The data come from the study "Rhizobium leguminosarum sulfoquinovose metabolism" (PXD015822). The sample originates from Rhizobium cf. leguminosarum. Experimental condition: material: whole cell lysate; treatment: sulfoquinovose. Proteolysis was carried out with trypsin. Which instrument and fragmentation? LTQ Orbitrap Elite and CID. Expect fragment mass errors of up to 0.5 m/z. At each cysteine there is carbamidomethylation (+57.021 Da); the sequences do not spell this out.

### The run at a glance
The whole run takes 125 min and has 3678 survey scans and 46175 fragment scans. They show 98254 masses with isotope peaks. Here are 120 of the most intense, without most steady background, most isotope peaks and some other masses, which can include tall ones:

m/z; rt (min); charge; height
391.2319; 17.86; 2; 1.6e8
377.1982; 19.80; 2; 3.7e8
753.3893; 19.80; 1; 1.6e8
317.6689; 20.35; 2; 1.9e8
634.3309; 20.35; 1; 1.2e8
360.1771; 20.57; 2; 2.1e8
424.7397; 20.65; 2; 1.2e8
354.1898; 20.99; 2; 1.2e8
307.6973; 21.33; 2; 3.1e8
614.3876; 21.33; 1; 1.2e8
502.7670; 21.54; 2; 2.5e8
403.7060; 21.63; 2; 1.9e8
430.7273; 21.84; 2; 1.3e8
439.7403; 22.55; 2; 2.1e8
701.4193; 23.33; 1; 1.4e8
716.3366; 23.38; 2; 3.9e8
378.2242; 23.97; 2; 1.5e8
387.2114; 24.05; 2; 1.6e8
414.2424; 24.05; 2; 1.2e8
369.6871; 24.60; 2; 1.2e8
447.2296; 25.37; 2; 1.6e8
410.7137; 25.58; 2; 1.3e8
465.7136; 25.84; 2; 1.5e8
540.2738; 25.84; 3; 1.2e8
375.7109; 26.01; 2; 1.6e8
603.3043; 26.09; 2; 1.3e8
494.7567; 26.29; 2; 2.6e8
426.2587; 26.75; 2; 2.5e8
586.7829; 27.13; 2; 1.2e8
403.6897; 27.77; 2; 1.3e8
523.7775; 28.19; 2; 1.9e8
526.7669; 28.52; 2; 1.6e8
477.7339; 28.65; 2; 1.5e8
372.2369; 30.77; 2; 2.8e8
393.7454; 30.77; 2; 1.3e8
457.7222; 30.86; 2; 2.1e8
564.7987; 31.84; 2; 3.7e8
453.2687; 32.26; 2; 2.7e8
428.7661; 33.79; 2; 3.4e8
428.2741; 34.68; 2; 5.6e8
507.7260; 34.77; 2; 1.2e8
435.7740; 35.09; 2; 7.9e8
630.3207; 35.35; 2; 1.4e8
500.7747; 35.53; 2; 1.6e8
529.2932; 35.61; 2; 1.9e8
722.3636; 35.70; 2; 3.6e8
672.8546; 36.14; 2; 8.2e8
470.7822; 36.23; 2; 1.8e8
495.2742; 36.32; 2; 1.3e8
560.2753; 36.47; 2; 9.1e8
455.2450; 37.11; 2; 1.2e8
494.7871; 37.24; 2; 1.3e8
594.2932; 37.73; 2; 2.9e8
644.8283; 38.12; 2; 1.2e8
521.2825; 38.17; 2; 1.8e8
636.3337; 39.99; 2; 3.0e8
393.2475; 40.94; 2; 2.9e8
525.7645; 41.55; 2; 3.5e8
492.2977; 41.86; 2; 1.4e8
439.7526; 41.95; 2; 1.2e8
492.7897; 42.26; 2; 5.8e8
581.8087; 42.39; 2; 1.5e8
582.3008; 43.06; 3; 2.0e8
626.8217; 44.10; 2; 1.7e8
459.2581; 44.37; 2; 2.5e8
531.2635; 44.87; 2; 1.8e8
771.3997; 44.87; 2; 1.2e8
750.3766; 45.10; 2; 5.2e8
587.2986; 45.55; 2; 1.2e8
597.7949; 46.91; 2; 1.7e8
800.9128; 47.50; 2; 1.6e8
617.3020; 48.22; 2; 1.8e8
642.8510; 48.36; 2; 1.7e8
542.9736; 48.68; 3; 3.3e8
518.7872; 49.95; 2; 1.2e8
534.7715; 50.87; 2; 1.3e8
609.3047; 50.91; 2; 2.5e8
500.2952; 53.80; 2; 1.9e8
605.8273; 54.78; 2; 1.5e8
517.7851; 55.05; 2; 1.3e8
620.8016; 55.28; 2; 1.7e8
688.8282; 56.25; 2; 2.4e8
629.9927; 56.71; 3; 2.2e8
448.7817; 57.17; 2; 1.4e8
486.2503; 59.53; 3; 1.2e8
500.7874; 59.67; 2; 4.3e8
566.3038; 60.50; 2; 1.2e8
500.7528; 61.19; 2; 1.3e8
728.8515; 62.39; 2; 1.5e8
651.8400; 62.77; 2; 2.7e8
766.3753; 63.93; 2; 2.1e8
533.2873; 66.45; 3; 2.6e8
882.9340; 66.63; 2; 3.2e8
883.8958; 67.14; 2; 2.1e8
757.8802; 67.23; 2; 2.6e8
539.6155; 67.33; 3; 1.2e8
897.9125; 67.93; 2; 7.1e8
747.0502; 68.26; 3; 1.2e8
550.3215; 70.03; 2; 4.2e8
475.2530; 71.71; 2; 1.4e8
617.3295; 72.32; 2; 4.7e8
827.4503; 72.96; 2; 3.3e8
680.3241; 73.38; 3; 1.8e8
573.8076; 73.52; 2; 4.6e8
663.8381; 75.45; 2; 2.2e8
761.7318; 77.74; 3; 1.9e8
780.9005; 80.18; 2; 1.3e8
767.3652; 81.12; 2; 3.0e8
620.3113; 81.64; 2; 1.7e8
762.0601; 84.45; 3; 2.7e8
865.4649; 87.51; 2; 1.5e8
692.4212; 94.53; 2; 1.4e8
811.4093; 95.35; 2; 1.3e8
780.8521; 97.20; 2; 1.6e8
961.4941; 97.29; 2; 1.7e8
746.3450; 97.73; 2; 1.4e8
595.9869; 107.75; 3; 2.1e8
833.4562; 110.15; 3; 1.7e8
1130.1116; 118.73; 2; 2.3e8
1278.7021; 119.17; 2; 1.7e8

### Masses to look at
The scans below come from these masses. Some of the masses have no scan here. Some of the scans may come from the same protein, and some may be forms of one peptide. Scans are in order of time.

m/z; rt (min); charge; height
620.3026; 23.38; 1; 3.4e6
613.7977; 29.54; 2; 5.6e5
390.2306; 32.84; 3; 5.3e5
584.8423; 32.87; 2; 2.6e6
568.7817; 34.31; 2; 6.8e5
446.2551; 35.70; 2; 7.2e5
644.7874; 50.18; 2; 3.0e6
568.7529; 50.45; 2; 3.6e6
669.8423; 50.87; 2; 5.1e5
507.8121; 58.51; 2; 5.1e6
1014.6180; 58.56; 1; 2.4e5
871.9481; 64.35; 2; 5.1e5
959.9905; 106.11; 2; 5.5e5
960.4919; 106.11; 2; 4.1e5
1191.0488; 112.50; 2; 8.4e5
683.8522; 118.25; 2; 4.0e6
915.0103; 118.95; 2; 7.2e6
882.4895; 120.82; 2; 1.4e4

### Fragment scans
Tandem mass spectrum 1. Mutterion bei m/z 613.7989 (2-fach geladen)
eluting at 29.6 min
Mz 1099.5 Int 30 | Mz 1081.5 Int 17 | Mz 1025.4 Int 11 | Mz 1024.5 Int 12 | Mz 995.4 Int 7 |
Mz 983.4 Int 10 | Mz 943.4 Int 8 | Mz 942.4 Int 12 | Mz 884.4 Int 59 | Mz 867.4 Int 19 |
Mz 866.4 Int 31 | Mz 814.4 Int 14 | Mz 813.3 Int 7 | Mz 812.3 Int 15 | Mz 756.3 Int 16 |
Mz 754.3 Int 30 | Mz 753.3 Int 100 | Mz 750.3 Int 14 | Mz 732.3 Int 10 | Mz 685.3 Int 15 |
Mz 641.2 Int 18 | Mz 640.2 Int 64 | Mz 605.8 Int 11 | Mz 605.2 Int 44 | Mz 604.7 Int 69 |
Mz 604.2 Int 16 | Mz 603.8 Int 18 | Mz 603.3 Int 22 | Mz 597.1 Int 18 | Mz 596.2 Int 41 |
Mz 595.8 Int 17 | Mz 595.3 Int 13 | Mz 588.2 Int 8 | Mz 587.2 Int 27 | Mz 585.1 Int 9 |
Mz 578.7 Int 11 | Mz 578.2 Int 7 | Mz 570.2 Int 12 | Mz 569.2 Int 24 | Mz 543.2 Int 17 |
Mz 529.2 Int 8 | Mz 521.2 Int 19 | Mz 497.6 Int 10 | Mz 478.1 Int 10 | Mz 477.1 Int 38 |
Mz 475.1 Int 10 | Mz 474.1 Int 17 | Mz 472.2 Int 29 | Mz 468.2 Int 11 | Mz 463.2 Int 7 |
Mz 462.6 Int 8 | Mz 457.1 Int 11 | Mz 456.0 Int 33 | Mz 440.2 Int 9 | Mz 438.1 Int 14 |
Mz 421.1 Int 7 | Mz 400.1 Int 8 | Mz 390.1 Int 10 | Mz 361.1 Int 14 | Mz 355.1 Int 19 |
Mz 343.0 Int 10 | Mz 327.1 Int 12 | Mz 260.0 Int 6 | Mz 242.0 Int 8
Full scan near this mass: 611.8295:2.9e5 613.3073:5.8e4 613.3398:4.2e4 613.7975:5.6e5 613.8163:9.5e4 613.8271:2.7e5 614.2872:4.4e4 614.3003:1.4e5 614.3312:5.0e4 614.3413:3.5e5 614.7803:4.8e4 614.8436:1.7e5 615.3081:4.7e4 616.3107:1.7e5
Assignments:
mz,ion
390.1,y3
477.1,y4
640.2,y5
753.3,y6
866.4,y7
1024.5,y9
260.0,b3
361.1,b4
474.1,b5
587.2,b6
750.3,b7
242.0,b3-H2O
343.0,b4-H2O
456.0,b5-H2O
569.2,b6-H2O
732.3,b7-H2O
604.7,parent-H2O²⁺
457.1,b5-H2O isotope
478.1,y4 isotope
570.2,b6-H2O isotope
588.2,b6 isotope
641.2,y5 isotope
754.3,y6 isotope
867.4,y7 isotope
Candidates, best first:
1. SDGTILYSNEK (99%)
Protein: Sensor histidine kinase (HLI17_10405, A0A7Y2W529, Rhizobium laguerreae)

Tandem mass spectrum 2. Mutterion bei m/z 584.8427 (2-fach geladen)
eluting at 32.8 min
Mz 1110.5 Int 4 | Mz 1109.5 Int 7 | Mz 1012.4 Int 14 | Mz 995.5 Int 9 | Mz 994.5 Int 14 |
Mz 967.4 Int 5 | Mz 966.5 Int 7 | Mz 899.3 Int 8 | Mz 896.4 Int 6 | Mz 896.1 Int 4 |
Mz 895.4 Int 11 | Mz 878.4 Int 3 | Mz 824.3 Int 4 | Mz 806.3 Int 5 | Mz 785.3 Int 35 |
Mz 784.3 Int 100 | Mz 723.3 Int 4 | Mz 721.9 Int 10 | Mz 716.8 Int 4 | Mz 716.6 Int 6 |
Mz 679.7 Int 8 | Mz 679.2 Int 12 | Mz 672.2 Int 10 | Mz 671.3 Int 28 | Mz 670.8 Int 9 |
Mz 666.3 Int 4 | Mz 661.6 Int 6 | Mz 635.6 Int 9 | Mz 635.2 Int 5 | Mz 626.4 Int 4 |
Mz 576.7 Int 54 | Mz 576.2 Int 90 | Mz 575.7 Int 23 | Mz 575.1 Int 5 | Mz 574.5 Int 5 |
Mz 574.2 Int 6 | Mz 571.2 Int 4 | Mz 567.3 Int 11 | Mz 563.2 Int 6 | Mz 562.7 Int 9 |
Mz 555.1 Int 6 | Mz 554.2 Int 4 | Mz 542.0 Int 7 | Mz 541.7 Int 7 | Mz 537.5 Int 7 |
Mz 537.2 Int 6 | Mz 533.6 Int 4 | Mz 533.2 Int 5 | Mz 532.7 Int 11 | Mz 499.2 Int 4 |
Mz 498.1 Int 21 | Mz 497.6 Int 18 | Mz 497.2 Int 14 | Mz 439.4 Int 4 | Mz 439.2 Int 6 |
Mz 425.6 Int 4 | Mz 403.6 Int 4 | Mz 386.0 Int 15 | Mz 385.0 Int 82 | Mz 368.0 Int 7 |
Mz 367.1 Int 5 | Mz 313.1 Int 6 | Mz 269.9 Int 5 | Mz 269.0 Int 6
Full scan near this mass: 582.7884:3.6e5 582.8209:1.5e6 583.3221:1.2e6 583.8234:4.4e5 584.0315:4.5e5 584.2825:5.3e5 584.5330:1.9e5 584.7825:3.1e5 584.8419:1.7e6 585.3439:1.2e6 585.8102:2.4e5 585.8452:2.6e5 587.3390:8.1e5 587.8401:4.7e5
Assignments:
mz,ion
574.2,y6
671.3,y7
784.3,y8
899.3,y9
1012.4,y10
385.0,b3
498.1,b4
666.3,b6
723.3,b7
824.3,b8
895.4,b9
994.5,b10
367.1,b3-H2O
368.0,b3-NH3
806.3,b8-H2O
567.3,a5
497.6,b10²⁺ or y10-H2O²⁺
575.7,parent-H2O²⁺
576.7,parent-NH3²⁺
386.0,b3 isotope
499.2,b4 isotope
672.2,y7 isotope
785.3,y8 isotope
995.5,b10 isotope
Candidates, best first:
1. RLDIPAGTAVR (99%)
Protein: Urease subunit beta (ureB, B5ZMP3, Rhizobium leguminosarum)

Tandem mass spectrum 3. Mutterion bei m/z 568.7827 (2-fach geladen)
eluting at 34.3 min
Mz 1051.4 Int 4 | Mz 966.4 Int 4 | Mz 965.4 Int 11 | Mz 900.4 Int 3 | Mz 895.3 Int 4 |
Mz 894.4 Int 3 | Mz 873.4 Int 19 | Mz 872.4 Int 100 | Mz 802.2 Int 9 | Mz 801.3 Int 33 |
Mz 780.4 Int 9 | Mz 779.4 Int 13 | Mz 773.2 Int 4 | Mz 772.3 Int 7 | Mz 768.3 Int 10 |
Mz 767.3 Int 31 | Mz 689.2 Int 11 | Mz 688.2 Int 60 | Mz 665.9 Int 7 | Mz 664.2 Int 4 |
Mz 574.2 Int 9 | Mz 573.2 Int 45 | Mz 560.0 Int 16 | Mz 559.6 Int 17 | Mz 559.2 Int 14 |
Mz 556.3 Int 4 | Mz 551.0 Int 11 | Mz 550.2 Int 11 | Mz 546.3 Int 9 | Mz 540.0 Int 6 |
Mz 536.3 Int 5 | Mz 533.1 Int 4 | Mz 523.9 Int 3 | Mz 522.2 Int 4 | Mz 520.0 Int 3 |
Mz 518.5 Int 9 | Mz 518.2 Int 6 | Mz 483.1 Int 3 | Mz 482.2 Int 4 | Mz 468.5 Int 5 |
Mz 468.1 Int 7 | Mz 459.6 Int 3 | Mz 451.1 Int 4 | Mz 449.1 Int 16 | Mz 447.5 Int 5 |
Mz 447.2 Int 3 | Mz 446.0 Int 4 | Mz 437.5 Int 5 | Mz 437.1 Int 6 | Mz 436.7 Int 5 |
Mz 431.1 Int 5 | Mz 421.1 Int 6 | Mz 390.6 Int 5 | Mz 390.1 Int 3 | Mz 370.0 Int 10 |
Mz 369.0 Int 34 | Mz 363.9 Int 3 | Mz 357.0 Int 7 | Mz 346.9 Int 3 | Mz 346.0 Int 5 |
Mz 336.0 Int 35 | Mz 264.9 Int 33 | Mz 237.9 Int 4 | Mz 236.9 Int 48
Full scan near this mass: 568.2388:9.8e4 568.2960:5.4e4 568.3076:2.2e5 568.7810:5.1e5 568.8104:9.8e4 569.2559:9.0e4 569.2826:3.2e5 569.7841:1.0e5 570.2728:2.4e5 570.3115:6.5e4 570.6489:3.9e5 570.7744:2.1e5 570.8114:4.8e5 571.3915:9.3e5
Assignments:
mz,ion
573.2,y5
688.2,y6
801.3,y7
872.4,y8
436.7,y8²⁺
518.2,y9²⁺
264.9,b2
336.0,b3
449.1,b4
556.3,y5-NH3
431.1,b4-H2O
772.3,b7-H2O
236.9,a2
421.1,a4
559.6,parent-H2O²⁺
574.2,y5 isotope
689.2,y6 isotope
773.2,b7-H2O isotope
802.2,y7 isotope
873.4,y8 isotope
Candidates, best first:
1. TYALDPETAR (99%)
Protein: Probable oxidoreductase (DLJ82_0744, A0A2Z4YAI8, Rhizobium leguminosarum)

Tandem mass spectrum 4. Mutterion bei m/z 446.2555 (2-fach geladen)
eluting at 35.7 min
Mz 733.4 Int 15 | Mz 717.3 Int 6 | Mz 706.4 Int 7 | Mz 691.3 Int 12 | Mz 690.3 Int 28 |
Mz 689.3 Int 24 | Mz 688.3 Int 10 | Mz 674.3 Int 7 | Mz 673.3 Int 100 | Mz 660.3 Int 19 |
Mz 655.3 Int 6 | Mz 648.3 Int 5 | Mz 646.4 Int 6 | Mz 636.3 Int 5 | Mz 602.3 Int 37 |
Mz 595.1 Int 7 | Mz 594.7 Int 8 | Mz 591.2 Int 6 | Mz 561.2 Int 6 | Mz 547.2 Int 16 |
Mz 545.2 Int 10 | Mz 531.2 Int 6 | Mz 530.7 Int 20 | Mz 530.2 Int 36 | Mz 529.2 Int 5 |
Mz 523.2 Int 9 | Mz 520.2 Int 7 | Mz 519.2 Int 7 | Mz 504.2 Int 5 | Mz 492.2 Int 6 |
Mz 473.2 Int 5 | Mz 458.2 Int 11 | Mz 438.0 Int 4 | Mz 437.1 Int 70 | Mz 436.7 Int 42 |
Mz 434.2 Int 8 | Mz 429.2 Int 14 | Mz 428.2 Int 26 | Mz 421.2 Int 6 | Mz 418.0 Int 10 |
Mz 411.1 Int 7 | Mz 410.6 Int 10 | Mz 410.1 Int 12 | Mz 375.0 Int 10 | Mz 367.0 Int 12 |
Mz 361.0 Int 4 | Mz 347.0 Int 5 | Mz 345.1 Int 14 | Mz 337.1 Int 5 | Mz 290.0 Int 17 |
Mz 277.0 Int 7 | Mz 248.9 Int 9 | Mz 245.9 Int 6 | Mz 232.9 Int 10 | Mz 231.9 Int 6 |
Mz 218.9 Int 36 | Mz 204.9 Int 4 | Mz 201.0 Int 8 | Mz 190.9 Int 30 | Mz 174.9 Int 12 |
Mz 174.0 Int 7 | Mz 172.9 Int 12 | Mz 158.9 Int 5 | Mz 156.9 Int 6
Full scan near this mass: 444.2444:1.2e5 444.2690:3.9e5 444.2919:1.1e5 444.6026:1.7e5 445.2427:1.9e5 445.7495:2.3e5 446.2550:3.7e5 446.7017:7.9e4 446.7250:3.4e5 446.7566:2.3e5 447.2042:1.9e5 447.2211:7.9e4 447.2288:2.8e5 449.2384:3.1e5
Assignments:
mz,ion
345.1,y3
458.2,y4
545.2,y5
602.3,y6
673.3,y7
337.1,y7²⁺
410.6,y8²⁺
218.9,b2
290.0,b3
347.0,b4
434.2,b5
547.2,b6
646.4,b7
717.3,b8
655.3,y7-H2O
201.0,b2-H2O
529.2,b6-H2O
190.9,a2
519.2,a6
689.3,a8
437.1,parent-H2O²⁺
674.3,y7 isotope
Candidates, best first:
1. AFAGSLVAR (99%)
Protein: Sensor histidine kinase (HLI17_10405, A0A7Y2W529, Rhizobium laguerreae)

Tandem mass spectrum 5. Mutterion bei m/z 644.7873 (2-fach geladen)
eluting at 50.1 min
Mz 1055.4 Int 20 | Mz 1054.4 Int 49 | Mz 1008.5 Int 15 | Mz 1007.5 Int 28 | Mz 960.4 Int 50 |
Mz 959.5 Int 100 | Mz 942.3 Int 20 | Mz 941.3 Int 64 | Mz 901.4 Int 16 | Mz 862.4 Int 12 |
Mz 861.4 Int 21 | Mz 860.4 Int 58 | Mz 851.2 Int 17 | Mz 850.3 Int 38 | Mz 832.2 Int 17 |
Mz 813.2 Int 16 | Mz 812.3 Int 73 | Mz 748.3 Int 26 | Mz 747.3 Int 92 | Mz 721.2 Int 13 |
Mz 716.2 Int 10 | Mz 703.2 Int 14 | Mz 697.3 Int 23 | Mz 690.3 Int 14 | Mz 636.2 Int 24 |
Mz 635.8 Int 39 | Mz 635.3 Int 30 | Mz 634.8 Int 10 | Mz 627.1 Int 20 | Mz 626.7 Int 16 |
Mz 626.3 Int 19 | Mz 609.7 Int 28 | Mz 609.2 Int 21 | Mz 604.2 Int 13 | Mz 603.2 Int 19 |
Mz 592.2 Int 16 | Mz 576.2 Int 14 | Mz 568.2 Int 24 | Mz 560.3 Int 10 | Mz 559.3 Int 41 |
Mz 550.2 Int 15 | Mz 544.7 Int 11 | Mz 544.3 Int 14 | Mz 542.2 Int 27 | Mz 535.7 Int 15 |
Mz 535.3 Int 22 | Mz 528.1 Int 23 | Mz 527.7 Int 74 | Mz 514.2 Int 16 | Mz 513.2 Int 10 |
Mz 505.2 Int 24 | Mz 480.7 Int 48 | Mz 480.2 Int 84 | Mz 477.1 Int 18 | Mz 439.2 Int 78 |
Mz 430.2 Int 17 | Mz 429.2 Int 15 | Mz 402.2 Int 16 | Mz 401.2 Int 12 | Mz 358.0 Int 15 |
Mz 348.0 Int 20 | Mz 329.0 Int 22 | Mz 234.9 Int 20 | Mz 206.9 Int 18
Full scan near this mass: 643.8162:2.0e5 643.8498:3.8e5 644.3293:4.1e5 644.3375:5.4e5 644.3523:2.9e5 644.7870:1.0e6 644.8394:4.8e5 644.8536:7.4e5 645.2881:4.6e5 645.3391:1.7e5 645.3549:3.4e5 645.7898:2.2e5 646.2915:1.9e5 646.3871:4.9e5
Assignments:
mz,ion
439.2,y4
568.2,y5
697.3,y6
812.3,y7
941.3,y8
1054.4,y9
527.7,y9²⁺
234.9,b2
348.0,b3
477.1,b4
592.2,b5
721.2,b6
850.3,b7
550.2,y5-H2O
703.2,b6-H2O
832.2,b7-H2O
635.8,parent-H2O²⁺
813.2,y7 isotope
851.2,b7 isotope
942.3,y8 isotope
1055.4,y9 isotope
Candidates, best first:
1. SFLEDEEPSVH (98%)
Protein: Uncharacterized protein (CUJ84_pRLN2000184, A0A2K9ZER6, Rhizobium leguminosarum)

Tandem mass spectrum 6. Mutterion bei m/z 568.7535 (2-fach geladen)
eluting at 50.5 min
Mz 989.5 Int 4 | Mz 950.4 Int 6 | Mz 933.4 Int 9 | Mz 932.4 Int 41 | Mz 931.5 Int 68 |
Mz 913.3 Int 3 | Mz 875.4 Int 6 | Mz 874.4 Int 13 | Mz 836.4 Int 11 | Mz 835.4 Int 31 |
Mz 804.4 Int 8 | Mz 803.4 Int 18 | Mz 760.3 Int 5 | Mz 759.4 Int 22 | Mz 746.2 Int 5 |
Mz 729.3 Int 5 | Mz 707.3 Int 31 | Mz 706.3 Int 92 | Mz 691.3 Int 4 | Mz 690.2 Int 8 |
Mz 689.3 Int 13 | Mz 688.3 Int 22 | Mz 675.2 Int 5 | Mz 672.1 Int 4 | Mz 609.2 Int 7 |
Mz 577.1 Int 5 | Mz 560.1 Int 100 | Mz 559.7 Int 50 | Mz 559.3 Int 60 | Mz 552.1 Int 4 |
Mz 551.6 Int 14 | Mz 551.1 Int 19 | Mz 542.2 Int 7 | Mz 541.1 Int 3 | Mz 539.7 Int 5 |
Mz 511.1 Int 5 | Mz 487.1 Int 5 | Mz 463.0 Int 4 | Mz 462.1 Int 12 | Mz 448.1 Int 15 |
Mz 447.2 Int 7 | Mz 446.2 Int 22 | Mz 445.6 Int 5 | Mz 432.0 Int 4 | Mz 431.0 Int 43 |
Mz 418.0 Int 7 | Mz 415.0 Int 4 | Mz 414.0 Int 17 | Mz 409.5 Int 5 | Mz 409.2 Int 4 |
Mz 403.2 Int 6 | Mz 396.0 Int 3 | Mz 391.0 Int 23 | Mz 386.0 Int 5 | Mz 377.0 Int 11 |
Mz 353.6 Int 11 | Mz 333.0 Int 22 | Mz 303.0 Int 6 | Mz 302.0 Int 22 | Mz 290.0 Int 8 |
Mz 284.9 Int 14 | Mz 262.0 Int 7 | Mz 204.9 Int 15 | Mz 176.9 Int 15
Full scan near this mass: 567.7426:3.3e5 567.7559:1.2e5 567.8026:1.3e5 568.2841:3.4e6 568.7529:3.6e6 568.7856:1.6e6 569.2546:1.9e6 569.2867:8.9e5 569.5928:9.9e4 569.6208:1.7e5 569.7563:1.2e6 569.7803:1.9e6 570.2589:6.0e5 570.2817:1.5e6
Assignments:
mz,ion
290.0,y2
391.0,y3
462.1,y4
609.2,y5
706.3,y6
353.6,y6²⁺
835.4,y7
950.4,y8
302.0,b2
431.0,b3
675.2,b5
746.2,b6
688.3,y6-H2O
403.2,a3
560.1,parent-H2O²⁺
432.0,b3 isotope
463.0,y4 isotope
689.3,y6-H2O isotope
707.3,y6 isotope
836.4,y7 isotope
Candidates, best first:
1. WDEPFATDR (99%)
Protein: Uncharacterized protein (CUJ84_pRLN2000184, A0A2K9ZER6, Rhizobium leguminosarum)

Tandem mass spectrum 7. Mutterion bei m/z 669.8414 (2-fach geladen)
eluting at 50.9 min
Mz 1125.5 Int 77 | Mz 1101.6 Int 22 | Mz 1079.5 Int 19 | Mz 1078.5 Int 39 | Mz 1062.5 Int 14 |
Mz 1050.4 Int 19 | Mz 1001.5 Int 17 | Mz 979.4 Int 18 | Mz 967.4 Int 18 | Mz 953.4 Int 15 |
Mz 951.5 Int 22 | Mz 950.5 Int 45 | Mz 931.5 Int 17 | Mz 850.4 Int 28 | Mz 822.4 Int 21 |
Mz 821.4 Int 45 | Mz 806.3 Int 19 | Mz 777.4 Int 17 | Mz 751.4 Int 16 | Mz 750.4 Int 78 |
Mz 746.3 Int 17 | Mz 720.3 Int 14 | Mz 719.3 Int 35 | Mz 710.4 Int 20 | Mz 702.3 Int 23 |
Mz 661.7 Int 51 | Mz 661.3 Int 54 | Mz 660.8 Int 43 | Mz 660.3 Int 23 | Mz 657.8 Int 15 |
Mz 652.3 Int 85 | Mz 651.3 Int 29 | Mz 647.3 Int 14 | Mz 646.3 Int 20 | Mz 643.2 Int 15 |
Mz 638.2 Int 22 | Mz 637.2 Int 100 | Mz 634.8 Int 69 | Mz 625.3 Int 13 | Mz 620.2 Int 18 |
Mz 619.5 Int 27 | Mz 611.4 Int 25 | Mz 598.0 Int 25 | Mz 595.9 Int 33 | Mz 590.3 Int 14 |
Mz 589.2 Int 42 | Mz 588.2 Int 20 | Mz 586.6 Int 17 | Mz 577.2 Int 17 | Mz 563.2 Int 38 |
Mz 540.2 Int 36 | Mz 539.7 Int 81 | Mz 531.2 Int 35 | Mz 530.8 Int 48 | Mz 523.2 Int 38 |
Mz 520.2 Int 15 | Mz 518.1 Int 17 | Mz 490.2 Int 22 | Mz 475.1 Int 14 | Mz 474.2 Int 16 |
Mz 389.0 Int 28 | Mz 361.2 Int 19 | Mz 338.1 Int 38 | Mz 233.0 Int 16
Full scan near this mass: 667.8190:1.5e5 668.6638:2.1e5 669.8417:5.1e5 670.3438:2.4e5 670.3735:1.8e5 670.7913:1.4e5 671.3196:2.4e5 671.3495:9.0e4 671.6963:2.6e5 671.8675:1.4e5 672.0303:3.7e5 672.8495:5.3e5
Assignments:
mz,ion
338.1,y2
523.2,y4
637.2,y5
750.4,y6
821.4,y7
950.5,y8
1078.5,y9
539.7,y9²⁺
518.1,b4
589.2,b5
702.3,b6
1001.5,b9
620.2,y5-NH3
361.2,a3
490.2,a4
660.8,parent-H2O²⁺
590.3,b5 isotope
638.2,y5 isotope
751.4,y6 isotope
822.4,y7 isotope
951.5,y8 isotope
1079.5,y9 isotope
Candidates, best first:
1. FIQEALNNAYR (99%)
Protein: Sensor histidine kinase (HLI17_10405, A0A7Y2W529, Rhizobium laguerreae)

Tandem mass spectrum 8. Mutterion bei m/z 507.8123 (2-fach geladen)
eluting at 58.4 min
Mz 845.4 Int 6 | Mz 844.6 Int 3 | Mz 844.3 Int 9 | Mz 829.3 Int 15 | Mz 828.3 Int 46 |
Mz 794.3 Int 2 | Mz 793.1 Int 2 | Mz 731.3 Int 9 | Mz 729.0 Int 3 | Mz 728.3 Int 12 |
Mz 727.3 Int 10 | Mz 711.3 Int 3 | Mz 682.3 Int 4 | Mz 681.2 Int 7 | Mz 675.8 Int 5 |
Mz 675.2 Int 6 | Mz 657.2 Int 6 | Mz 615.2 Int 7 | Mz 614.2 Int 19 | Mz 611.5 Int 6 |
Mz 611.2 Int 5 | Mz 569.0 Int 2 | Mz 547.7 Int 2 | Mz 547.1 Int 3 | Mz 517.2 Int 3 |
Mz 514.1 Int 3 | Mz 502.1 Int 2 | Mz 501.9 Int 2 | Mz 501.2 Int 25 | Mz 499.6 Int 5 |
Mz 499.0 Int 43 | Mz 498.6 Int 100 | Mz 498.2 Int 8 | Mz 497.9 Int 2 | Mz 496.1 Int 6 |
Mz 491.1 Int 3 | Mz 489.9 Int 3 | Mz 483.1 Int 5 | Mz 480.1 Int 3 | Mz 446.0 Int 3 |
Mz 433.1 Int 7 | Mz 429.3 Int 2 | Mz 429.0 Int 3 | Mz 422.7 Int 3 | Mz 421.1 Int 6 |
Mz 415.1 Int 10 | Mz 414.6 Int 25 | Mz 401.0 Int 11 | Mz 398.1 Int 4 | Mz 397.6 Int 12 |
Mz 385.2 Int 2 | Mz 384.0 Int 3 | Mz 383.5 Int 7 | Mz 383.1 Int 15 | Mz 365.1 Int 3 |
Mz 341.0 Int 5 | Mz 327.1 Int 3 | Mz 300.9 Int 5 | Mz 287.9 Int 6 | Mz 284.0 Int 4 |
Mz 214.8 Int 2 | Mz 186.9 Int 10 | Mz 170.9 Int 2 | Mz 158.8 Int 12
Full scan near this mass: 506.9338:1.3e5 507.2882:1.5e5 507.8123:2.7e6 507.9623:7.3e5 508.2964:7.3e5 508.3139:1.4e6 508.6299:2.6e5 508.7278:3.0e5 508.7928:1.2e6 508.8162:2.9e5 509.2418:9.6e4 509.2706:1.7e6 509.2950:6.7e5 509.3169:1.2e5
Assignments:
mz,ion
501.2,y5
614.2,y6
727.3,y7
828.3,y8
414.6,y8²⁺
186.9,b2
287.9,b3
401.0,b4
514.1,b5
611.2,b6
483.1,y5-H2O
383.1,b4-H2O
496.1,b5-H2O
158.8,a2
498.6,parent-H2O²⁺
615.2,y6 isotope
829.3,y8 isotope
Candidates, best first:
1. SVTLIPLSGK (95%)
Protein: Urease subunit beta (ureB, B5ZMP3, Rhizobium leguminosarum)

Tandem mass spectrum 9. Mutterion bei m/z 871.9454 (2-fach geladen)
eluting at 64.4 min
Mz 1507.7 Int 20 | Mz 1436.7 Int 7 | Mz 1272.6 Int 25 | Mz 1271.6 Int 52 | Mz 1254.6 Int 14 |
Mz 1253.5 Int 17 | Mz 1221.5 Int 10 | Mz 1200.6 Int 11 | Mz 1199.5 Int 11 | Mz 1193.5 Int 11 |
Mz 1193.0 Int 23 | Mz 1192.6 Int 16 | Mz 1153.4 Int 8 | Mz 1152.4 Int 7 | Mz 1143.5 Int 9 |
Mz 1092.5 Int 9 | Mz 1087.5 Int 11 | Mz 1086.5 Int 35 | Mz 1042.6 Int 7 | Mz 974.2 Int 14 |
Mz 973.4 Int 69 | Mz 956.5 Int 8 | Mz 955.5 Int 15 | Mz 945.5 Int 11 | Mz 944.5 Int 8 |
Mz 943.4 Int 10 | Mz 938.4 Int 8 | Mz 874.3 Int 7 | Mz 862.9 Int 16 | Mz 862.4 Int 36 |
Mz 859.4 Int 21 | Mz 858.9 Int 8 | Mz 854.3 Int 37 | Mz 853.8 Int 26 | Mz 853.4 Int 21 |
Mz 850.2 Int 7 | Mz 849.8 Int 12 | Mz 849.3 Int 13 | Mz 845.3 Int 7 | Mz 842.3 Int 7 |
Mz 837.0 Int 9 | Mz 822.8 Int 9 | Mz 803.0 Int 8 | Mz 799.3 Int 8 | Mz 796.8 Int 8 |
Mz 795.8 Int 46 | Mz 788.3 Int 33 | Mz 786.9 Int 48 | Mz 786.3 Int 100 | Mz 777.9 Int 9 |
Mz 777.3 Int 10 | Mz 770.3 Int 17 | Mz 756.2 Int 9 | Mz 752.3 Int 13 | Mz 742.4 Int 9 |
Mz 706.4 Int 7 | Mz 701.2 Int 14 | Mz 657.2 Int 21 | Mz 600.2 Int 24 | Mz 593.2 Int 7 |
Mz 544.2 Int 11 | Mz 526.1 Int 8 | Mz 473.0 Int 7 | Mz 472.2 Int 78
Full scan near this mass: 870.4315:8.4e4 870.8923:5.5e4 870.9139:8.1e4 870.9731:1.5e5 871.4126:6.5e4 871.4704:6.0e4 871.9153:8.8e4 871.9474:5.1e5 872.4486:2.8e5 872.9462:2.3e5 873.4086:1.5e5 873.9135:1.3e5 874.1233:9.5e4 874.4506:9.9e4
Assignments:
mz,ion
472.2,y4
600.2,y5
701.2,y6
788.3,y7
859.4,y8
973.4,y9
1086.5,y10
1199.5,y11
544.2,b5
657.2,b6
770.3,b7
955.5,b9
1042.6,b10
1143.5,b11
1271.6,b12
842.3,y8-NH3
526.1,b5-H2O
752.3,b7-H2O
938.4,b9-NH3
1253.5,b12-H2O
742.4,a7
862.9,parent-H2O²⁺
473.0,y4 isotope
956.5,b9 isotope
974.2,y9 isotope
1087.5,y10 isotope
1254.6,b12-H2O isotope
1272.6,b12 isotope
Candidates, best first:
1. LDSDLLINASTQPEAR (99%)
Protein: Sensor histidine kinase (HLI17_10405, A0A7Y2W529, Rhizobium laguerreae)

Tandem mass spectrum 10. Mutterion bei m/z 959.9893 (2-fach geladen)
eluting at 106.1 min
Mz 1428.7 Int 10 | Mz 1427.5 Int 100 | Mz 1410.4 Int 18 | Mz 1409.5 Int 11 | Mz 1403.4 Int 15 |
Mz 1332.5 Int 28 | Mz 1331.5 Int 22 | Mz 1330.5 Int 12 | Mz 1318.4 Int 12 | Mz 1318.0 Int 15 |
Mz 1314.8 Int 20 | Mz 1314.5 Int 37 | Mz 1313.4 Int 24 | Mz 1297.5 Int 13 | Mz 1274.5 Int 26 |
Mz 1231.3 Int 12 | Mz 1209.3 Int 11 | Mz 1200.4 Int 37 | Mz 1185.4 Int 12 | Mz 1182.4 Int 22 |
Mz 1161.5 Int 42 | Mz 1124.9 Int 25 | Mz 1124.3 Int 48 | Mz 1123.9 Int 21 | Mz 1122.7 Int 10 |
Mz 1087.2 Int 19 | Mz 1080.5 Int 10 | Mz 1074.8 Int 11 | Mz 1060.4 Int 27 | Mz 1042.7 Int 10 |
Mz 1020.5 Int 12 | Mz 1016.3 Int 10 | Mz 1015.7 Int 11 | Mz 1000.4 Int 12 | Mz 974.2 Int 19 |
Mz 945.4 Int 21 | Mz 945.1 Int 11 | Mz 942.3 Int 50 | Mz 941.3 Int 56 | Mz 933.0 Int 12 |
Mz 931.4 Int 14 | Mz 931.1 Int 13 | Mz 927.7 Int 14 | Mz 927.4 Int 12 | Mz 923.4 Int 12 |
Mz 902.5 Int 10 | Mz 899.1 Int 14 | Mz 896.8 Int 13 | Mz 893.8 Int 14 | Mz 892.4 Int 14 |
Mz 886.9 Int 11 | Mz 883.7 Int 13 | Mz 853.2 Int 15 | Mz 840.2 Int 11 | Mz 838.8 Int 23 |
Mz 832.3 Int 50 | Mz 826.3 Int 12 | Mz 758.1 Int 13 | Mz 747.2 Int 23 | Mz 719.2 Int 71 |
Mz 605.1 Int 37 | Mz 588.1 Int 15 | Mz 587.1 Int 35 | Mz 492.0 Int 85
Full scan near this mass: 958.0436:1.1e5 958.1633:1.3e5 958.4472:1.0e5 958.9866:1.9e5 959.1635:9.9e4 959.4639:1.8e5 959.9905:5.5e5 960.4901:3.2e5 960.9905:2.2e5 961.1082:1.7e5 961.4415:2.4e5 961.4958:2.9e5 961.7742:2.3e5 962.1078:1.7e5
Assignments:
mz,ion
492.0,y4
605.1,y5
719.2,y6
832.3,y7
945.4,y8
1060.4,y9
1161.5,y10
1274.5,y11
1403.4,y12
758.1,b7
974.2,b9
1087.2,b10
1200.4,b11
1314.5,b12
1427.5,b13
587.1,y5-H2O
1182.4,b11-H2O
1297.5,b12-NH3
1409.5,b13-H2O
1428.7,b13 isotope
Candidates, best first:
1. LSDAEEITDLINLPGYR (99%)
Protein: Putative acetyltransferase (GGE66_004545, A0A7X0DUF1, Rhizobium leguminosarum)

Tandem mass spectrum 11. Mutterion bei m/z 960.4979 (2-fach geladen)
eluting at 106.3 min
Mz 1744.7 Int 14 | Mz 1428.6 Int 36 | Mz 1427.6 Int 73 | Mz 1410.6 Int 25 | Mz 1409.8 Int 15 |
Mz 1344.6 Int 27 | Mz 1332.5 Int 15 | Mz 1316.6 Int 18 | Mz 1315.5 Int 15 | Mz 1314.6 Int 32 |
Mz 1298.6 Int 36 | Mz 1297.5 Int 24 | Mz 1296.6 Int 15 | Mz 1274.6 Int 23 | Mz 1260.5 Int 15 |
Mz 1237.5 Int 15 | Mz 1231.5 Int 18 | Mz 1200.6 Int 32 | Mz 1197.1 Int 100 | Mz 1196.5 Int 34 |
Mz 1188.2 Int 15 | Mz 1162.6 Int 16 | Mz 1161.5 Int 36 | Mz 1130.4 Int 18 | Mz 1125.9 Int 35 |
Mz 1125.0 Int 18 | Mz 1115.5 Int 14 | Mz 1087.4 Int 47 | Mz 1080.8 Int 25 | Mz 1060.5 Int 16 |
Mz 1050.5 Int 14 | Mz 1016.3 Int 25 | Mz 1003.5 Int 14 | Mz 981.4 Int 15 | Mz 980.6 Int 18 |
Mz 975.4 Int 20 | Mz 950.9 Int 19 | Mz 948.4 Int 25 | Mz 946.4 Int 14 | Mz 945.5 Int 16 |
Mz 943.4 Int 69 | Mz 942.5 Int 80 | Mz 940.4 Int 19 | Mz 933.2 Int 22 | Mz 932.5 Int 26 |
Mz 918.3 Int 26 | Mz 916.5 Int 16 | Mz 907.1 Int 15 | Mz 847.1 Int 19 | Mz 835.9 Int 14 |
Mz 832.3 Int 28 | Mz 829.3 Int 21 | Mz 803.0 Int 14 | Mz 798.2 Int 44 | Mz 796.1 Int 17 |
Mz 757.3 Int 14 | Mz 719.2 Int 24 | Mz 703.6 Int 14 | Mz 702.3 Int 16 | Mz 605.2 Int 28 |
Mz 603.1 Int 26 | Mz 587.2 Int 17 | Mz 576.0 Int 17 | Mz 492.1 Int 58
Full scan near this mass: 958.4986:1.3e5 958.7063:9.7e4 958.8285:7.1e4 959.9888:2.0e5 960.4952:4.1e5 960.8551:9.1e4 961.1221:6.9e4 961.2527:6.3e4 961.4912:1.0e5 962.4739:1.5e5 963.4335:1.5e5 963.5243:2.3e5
Assignments:
mz,ion
492.1,y4
605.2,y5
719.2,y6
832.3,y7
945.5,y8
1060.5,y9
1161.5,y10
1274.6,y11
1087.4,b10
1200.6,b11
1314.6,b12
1427.6,b13
1744.7,b16
587.2,y5-H2O
1296.6,b12-H2O
1297.5,b12-NH3
1410.6,b13-NH3
702.3,y12²⁺ or y6-NH3
950.9,parent-H2O²⁺
1162.6,y10 isotope
1315.5,b12 isotope
1428.6,b13 isotope
Candidates, best first:
1. LSDAEEITDLINLPGYR as its M+1 isotope (90%)
Protein: Putative acetyltransferase (GGE66_004545, A0A7X0DUF1, Rhizobium leguminosarum)

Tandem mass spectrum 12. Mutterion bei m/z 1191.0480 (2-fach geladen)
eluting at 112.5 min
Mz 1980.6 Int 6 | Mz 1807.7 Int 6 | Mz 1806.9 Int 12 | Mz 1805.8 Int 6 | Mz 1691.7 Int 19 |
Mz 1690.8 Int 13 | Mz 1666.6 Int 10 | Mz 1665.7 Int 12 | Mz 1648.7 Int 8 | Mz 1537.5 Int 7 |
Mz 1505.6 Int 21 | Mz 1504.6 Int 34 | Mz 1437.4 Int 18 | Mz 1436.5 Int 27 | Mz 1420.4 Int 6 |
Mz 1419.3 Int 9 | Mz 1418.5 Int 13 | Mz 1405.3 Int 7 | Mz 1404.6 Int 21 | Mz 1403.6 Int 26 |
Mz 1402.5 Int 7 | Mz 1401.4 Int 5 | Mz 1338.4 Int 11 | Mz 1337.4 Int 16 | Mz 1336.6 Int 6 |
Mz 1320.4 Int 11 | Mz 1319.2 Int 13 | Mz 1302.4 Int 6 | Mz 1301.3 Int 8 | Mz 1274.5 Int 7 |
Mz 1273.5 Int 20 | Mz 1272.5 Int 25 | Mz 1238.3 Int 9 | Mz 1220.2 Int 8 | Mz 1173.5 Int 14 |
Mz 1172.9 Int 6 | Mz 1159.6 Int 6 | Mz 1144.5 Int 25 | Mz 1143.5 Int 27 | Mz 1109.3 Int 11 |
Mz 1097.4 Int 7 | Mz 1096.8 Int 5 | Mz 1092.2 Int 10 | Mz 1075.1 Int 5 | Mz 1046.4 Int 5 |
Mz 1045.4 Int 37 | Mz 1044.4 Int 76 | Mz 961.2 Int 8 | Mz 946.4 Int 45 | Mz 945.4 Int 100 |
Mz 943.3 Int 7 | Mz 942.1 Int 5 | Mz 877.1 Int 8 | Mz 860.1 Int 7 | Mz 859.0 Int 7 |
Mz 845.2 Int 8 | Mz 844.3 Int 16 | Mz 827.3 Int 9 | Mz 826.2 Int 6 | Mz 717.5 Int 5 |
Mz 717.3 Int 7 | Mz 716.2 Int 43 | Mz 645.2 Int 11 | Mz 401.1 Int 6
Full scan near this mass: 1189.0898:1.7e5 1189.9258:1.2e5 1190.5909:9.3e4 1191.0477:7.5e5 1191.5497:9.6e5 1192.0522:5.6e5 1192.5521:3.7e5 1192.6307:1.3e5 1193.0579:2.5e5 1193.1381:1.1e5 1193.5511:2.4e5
Assignments:
mz,ion
401.1,y3
645.2,y5
716.2,y6
844.3,y7
945.4,y8
1044.4,y9
1143.5,y10
1272.5,y11
1403.6,y12
1504.6,y13
1690.8,y14
1805.8,y15
1097.4,y19²⁺
877.1,b8
1109.3,b10
1238.3,b11
1337.4,b12
1436.5,b13
1537.5,b14
1665.7,b15
1980.6,b18
826.2,y7-H2O
827.3,y7-NH3
961.2,b9-NH3
1092.2,b10-NH3
1418.5,b13-H2O
1648.7,b15-NH3
717.3,y6 isotope
845.2,y7 isotope
946.4,y8 isotope
1045.4,y9 isotope
1273.5,y11 isotope
1338.4,b12 isotope
1404.6,y12 isotope
1437.4,b13 isotope
1505.6,y13 isotope
1666.6,b15 isotope
Candidates, best first:
1. TSGSNEDWTMEVVTQAEDLIR (99%)
Protein: Uncharacterized protein (CUJ84_pRLN2000184, A0A2K9ZER6, Rhizobium leguminosarum)

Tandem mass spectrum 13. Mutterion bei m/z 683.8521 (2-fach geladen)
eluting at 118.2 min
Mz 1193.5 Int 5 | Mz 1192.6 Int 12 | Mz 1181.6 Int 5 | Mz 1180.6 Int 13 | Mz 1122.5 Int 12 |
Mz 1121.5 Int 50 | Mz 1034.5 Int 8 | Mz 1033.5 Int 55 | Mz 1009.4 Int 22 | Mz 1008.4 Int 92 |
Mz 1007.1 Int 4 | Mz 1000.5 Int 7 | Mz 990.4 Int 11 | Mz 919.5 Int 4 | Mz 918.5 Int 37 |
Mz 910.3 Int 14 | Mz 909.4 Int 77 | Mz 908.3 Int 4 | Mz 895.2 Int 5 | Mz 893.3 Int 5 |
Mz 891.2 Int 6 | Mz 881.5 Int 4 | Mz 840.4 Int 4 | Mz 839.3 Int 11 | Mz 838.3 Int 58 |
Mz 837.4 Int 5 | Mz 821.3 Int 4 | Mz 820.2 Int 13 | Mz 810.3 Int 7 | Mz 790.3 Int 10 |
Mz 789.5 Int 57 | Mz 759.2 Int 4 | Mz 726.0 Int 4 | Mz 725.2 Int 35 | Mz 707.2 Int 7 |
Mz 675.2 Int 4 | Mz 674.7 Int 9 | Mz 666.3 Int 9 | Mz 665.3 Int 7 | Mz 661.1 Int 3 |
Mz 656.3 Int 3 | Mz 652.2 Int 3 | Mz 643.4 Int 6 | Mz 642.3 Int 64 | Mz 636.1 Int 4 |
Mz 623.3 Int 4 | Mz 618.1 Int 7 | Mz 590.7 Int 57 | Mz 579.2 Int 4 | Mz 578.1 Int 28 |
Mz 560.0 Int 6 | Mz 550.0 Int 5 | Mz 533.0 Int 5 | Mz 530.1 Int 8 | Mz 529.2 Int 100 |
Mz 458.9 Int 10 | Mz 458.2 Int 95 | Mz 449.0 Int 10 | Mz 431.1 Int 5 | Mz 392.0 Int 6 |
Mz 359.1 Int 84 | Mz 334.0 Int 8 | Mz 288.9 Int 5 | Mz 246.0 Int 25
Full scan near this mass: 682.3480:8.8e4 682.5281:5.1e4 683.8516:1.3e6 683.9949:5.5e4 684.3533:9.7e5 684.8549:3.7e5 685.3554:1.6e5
Assignments:
mz,ion
246.0,y2
458.2,y4
529.2,y5
642.3,y6
789.5,y7
918.5,y8
1033.5,y9
1180.6,y10
590.7,y10²⁺
334.0,b3
449.0,b4
578.1,b5
725.2,b6
838.3,b7
909.4,b8
1121.5,b10
1192.6,b11
431.1,b4-H2O
560.0,b5-H2O
707.2,b6-H2O
820.2,b7-H2O
891.2,b8-H2O
550.0,a5
810.3,a7
674.7,parent-H2O²⁺
530.1,y5 isotope
579.2,b5 isotope
643.4,y6 isotope
726.0,b6 isotope
790.3,y7 isotope
839.3,b7 isotope
910.3,b8 isotope
919.5,y8 isotope
1034.5,y9 isotope
1122.5,b10 isotope
1181.6,y10 isotope
1193.5,b11 isotope
Candidates, best first:
1. DAFDEFLAIVAR (60%)
2. DAFDEFLAVIAR (40%)
These differ by one swap of neighbours.
Protein: a variant or close relative of Uncharacterized protein (CUJ84_pRLN2000184, A0A2K9ZER6, Rhizobium leguminosarum), if the peptide is right

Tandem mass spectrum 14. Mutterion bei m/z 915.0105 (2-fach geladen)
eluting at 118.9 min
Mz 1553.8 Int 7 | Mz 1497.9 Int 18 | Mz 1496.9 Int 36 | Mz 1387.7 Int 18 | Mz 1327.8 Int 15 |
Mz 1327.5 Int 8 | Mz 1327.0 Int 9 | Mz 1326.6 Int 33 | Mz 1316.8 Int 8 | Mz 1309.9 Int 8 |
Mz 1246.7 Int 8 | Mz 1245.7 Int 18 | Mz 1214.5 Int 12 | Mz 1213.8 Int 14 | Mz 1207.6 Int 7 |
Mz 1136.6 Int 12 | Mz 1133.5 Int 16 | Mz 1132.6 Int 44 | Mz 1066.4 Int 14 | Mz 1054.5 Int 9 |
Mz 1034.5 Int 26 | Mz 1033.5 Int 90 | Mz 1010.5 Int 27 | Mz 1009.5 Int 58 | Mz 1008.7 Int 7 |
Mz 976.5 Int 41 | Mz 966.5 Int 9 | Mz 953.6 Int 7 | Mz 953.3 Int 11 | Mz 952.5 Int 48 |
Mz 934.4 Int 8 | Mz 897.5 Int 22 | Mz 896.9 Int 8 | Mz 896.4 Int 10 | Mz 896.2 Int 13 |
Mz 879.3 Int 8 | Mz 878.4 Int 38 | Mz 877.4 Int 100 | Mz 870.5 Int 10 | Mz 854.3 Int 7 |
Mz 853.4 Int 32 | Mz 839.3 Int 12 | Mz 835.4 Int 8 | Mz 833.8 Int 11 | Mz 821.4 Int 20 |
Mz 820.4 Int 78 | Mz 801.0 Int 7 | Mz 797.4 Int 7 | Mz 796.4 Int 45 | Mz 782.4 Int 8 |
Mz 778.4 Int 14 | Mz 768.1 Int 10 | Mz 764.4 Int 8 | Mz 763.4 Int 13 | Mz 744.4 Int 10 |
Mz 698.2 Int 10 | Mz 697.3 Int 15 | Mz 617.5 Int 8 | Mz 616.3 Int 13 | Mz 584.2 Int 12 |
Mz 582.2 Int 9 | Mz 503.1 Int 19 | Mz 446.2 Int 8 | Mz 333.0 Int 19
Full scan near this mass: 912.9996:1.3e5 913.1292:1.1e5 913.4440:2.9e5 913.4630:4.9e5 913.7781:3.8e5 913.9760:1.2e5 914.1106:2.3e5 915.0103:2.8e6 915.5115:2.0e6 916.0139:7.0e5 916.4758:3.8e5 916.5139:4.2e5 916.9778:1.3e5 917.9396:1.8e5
Assignments:
mz,ion
333.0,y3
446.2,y4
503.1,y5
616.3,y6
763.4,y7
820.4,y8
877.4,y9
976.5,y10
1033.5,y11
1132.6,y12
1245.7,y13
1316.8,y14
1387.7,y15
584.2,b7
697.3,b8
796.4,b9
853.4,b10
952.5,b11
1009.5,b12
1066.4,b13
1326.6,b15
1496.9,b17
1553.8,b18
778.4,b9-H2O
835.4,b10-H2O
934.4,b11-H2O
764.4,y7 isotope
797.4,b9 isotope
821.4,y8 isotope
854.3,b10 isotope
878.4,y9 isotope
953.3,b11 isotope
1010.5,b12 isotope
1034.5,y11 isotope
1133.5,y12 isotope
1246.7,y13 isotope
1497.9,b17 isotope
Candidates, best first:
1. DGGIVAAIVGVGGFLGIGEK (99%)
Protein: Photosystem reaction center subunit H (A4U53_27525, A0A179BKE0, Rhizobium leguminosarum)

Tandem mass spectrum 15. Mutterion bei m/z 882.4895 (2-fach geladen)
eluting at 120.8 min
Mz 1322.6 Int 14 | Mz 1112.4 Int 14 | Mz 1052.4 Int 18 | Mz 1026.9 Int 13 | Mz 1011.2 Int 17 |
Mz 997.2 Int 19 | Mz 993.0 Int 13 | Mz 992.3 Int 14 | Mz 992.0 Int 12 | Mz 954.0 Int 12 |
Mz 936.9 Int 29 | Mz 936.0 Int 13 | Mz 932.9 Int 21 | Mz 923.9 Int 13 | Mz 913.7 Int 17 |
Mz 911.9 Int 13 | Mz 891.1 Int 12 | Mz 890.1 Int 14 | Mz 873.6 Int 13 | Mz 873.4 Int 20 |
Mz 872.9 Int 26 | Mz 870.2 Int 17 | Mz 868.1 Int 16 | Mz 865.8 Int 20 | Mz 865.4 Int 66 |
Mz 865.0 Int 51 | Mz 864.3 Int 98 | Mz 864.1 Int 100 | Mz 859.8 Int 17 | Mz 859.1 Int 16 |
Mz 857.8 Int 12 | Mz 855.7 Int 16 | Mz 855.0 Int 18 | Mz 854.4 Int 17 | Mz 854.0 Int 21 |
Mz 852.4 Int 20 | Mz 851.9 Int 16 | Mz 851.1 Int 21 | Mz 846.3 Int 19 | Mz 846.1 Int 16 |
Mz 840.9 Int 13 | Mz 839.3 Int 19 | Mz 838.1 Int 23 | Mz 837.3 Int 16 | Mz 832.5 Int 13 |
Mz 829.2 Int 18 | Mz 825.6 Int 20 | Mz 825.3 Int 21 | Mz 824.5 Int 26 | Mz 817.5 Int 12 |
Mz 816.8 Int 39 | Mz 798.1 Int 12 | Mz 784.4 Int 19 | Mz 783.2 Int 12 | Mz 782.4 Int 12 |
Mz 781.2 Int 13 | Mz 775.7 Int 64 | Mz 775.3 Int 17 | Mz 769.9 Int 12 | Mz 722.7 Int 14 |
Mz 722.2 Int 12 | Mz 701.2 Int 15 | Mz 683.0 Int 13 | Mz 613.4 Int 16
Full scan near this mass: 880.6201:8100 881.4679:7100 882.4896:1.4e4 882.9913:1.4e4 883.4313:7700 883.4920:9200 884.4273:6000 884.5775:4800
Assignments: nothing assigned
Candidates, best first: unidentified

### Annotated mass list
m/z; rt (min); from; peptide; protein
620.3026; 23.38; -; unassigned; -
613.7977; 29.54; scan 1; SDGTILYSNEK; Sensor histidine kinase (A0A7Y2W529)
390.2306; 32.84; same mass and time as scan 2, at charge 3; RLDIPAGTAVR; ureB
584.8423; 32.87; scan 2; RLDIPAGTAVR; ureB
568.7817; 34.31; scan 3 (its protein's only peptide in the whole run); TYALDPETAR; Probable oxidoreductase (A0A2Z4YAI8) (rests on one peptide)
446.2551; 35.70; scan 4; AFAGSLVAR; Sensor histidine kinase (A0A7Y2W529)
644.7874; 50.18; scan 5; SFLEDEEPSVH; Uncharacterized protein (A0A2K9ZER6)
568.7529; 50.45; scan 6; WDEPFATDR; Uncharacterized protein (A0A2K9ZER6)
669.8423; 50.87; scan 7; FIQEALNNAYR; Sensor histidine kinase (A0A7Y2W529)
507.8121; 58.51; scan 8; SVTLIPLSGK; ureB
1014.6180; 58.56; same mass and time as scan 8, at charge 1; SVTLIPLSGK; ureB
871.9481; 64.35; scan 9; LDSDLLINASTQPEAR; Sensor histidine kinase (A0A7Y2W529)
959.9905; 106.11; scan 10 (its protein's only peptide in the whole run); LSDAEEITDLINLPGYR; Putative acetyltransferase (A0A7X0DUF1) (rests on one peptide)
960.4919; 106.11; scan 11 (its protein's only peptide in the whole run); LSDAEEITDLINLPGYR as its M+1 isotope; Putative acetyltransferase (A0A7X0DUF1) (rests on one peptide)
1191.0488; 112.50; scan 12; TSGSNEDWTMEVVTQAEDLIR; Uncharacterized protein (A0A2K9ZER6)
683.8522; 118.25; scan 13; DAFDEFLAIVAR (uncertain); a variant or close relative of Uncharacterized protein (A0A2K9ZER6), if the peptide is right
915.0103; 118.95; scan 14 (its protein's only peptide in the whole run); DGGIVAAIVGVGGFLGIGEK; Photosystem reaction center subunit H (A0A179BKE0) (rests on one peptide)
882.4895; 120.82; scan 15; unassigned; -

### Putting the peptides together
- Scans 1, 4, 7 and 9: 4 peptides of Sensor histidine kinase (HLI17_10405, A0A7Y2W529, Rhizobium laguerreae). These scans cover residues 101-111, 127-135, 284-299 and 375-385 of its 462 residues.
- Scans 2 and 8: 2 peptides of Urease subunit beta (ureB, B5ZMP3, Rhizobium leguminosarum). These scans cover residues 60-70 and 78-87 of its 101 residues.
- Scans 5, 6 and 12: 3 peptides of Uncharacterized protein (CUJ84_pRLN2000184, A0A2K9ZER6, Rhizobium leguminosarum). These scans cover residues 31-60 and 77-87 of its 87 residues. Scan 13 may belong here too.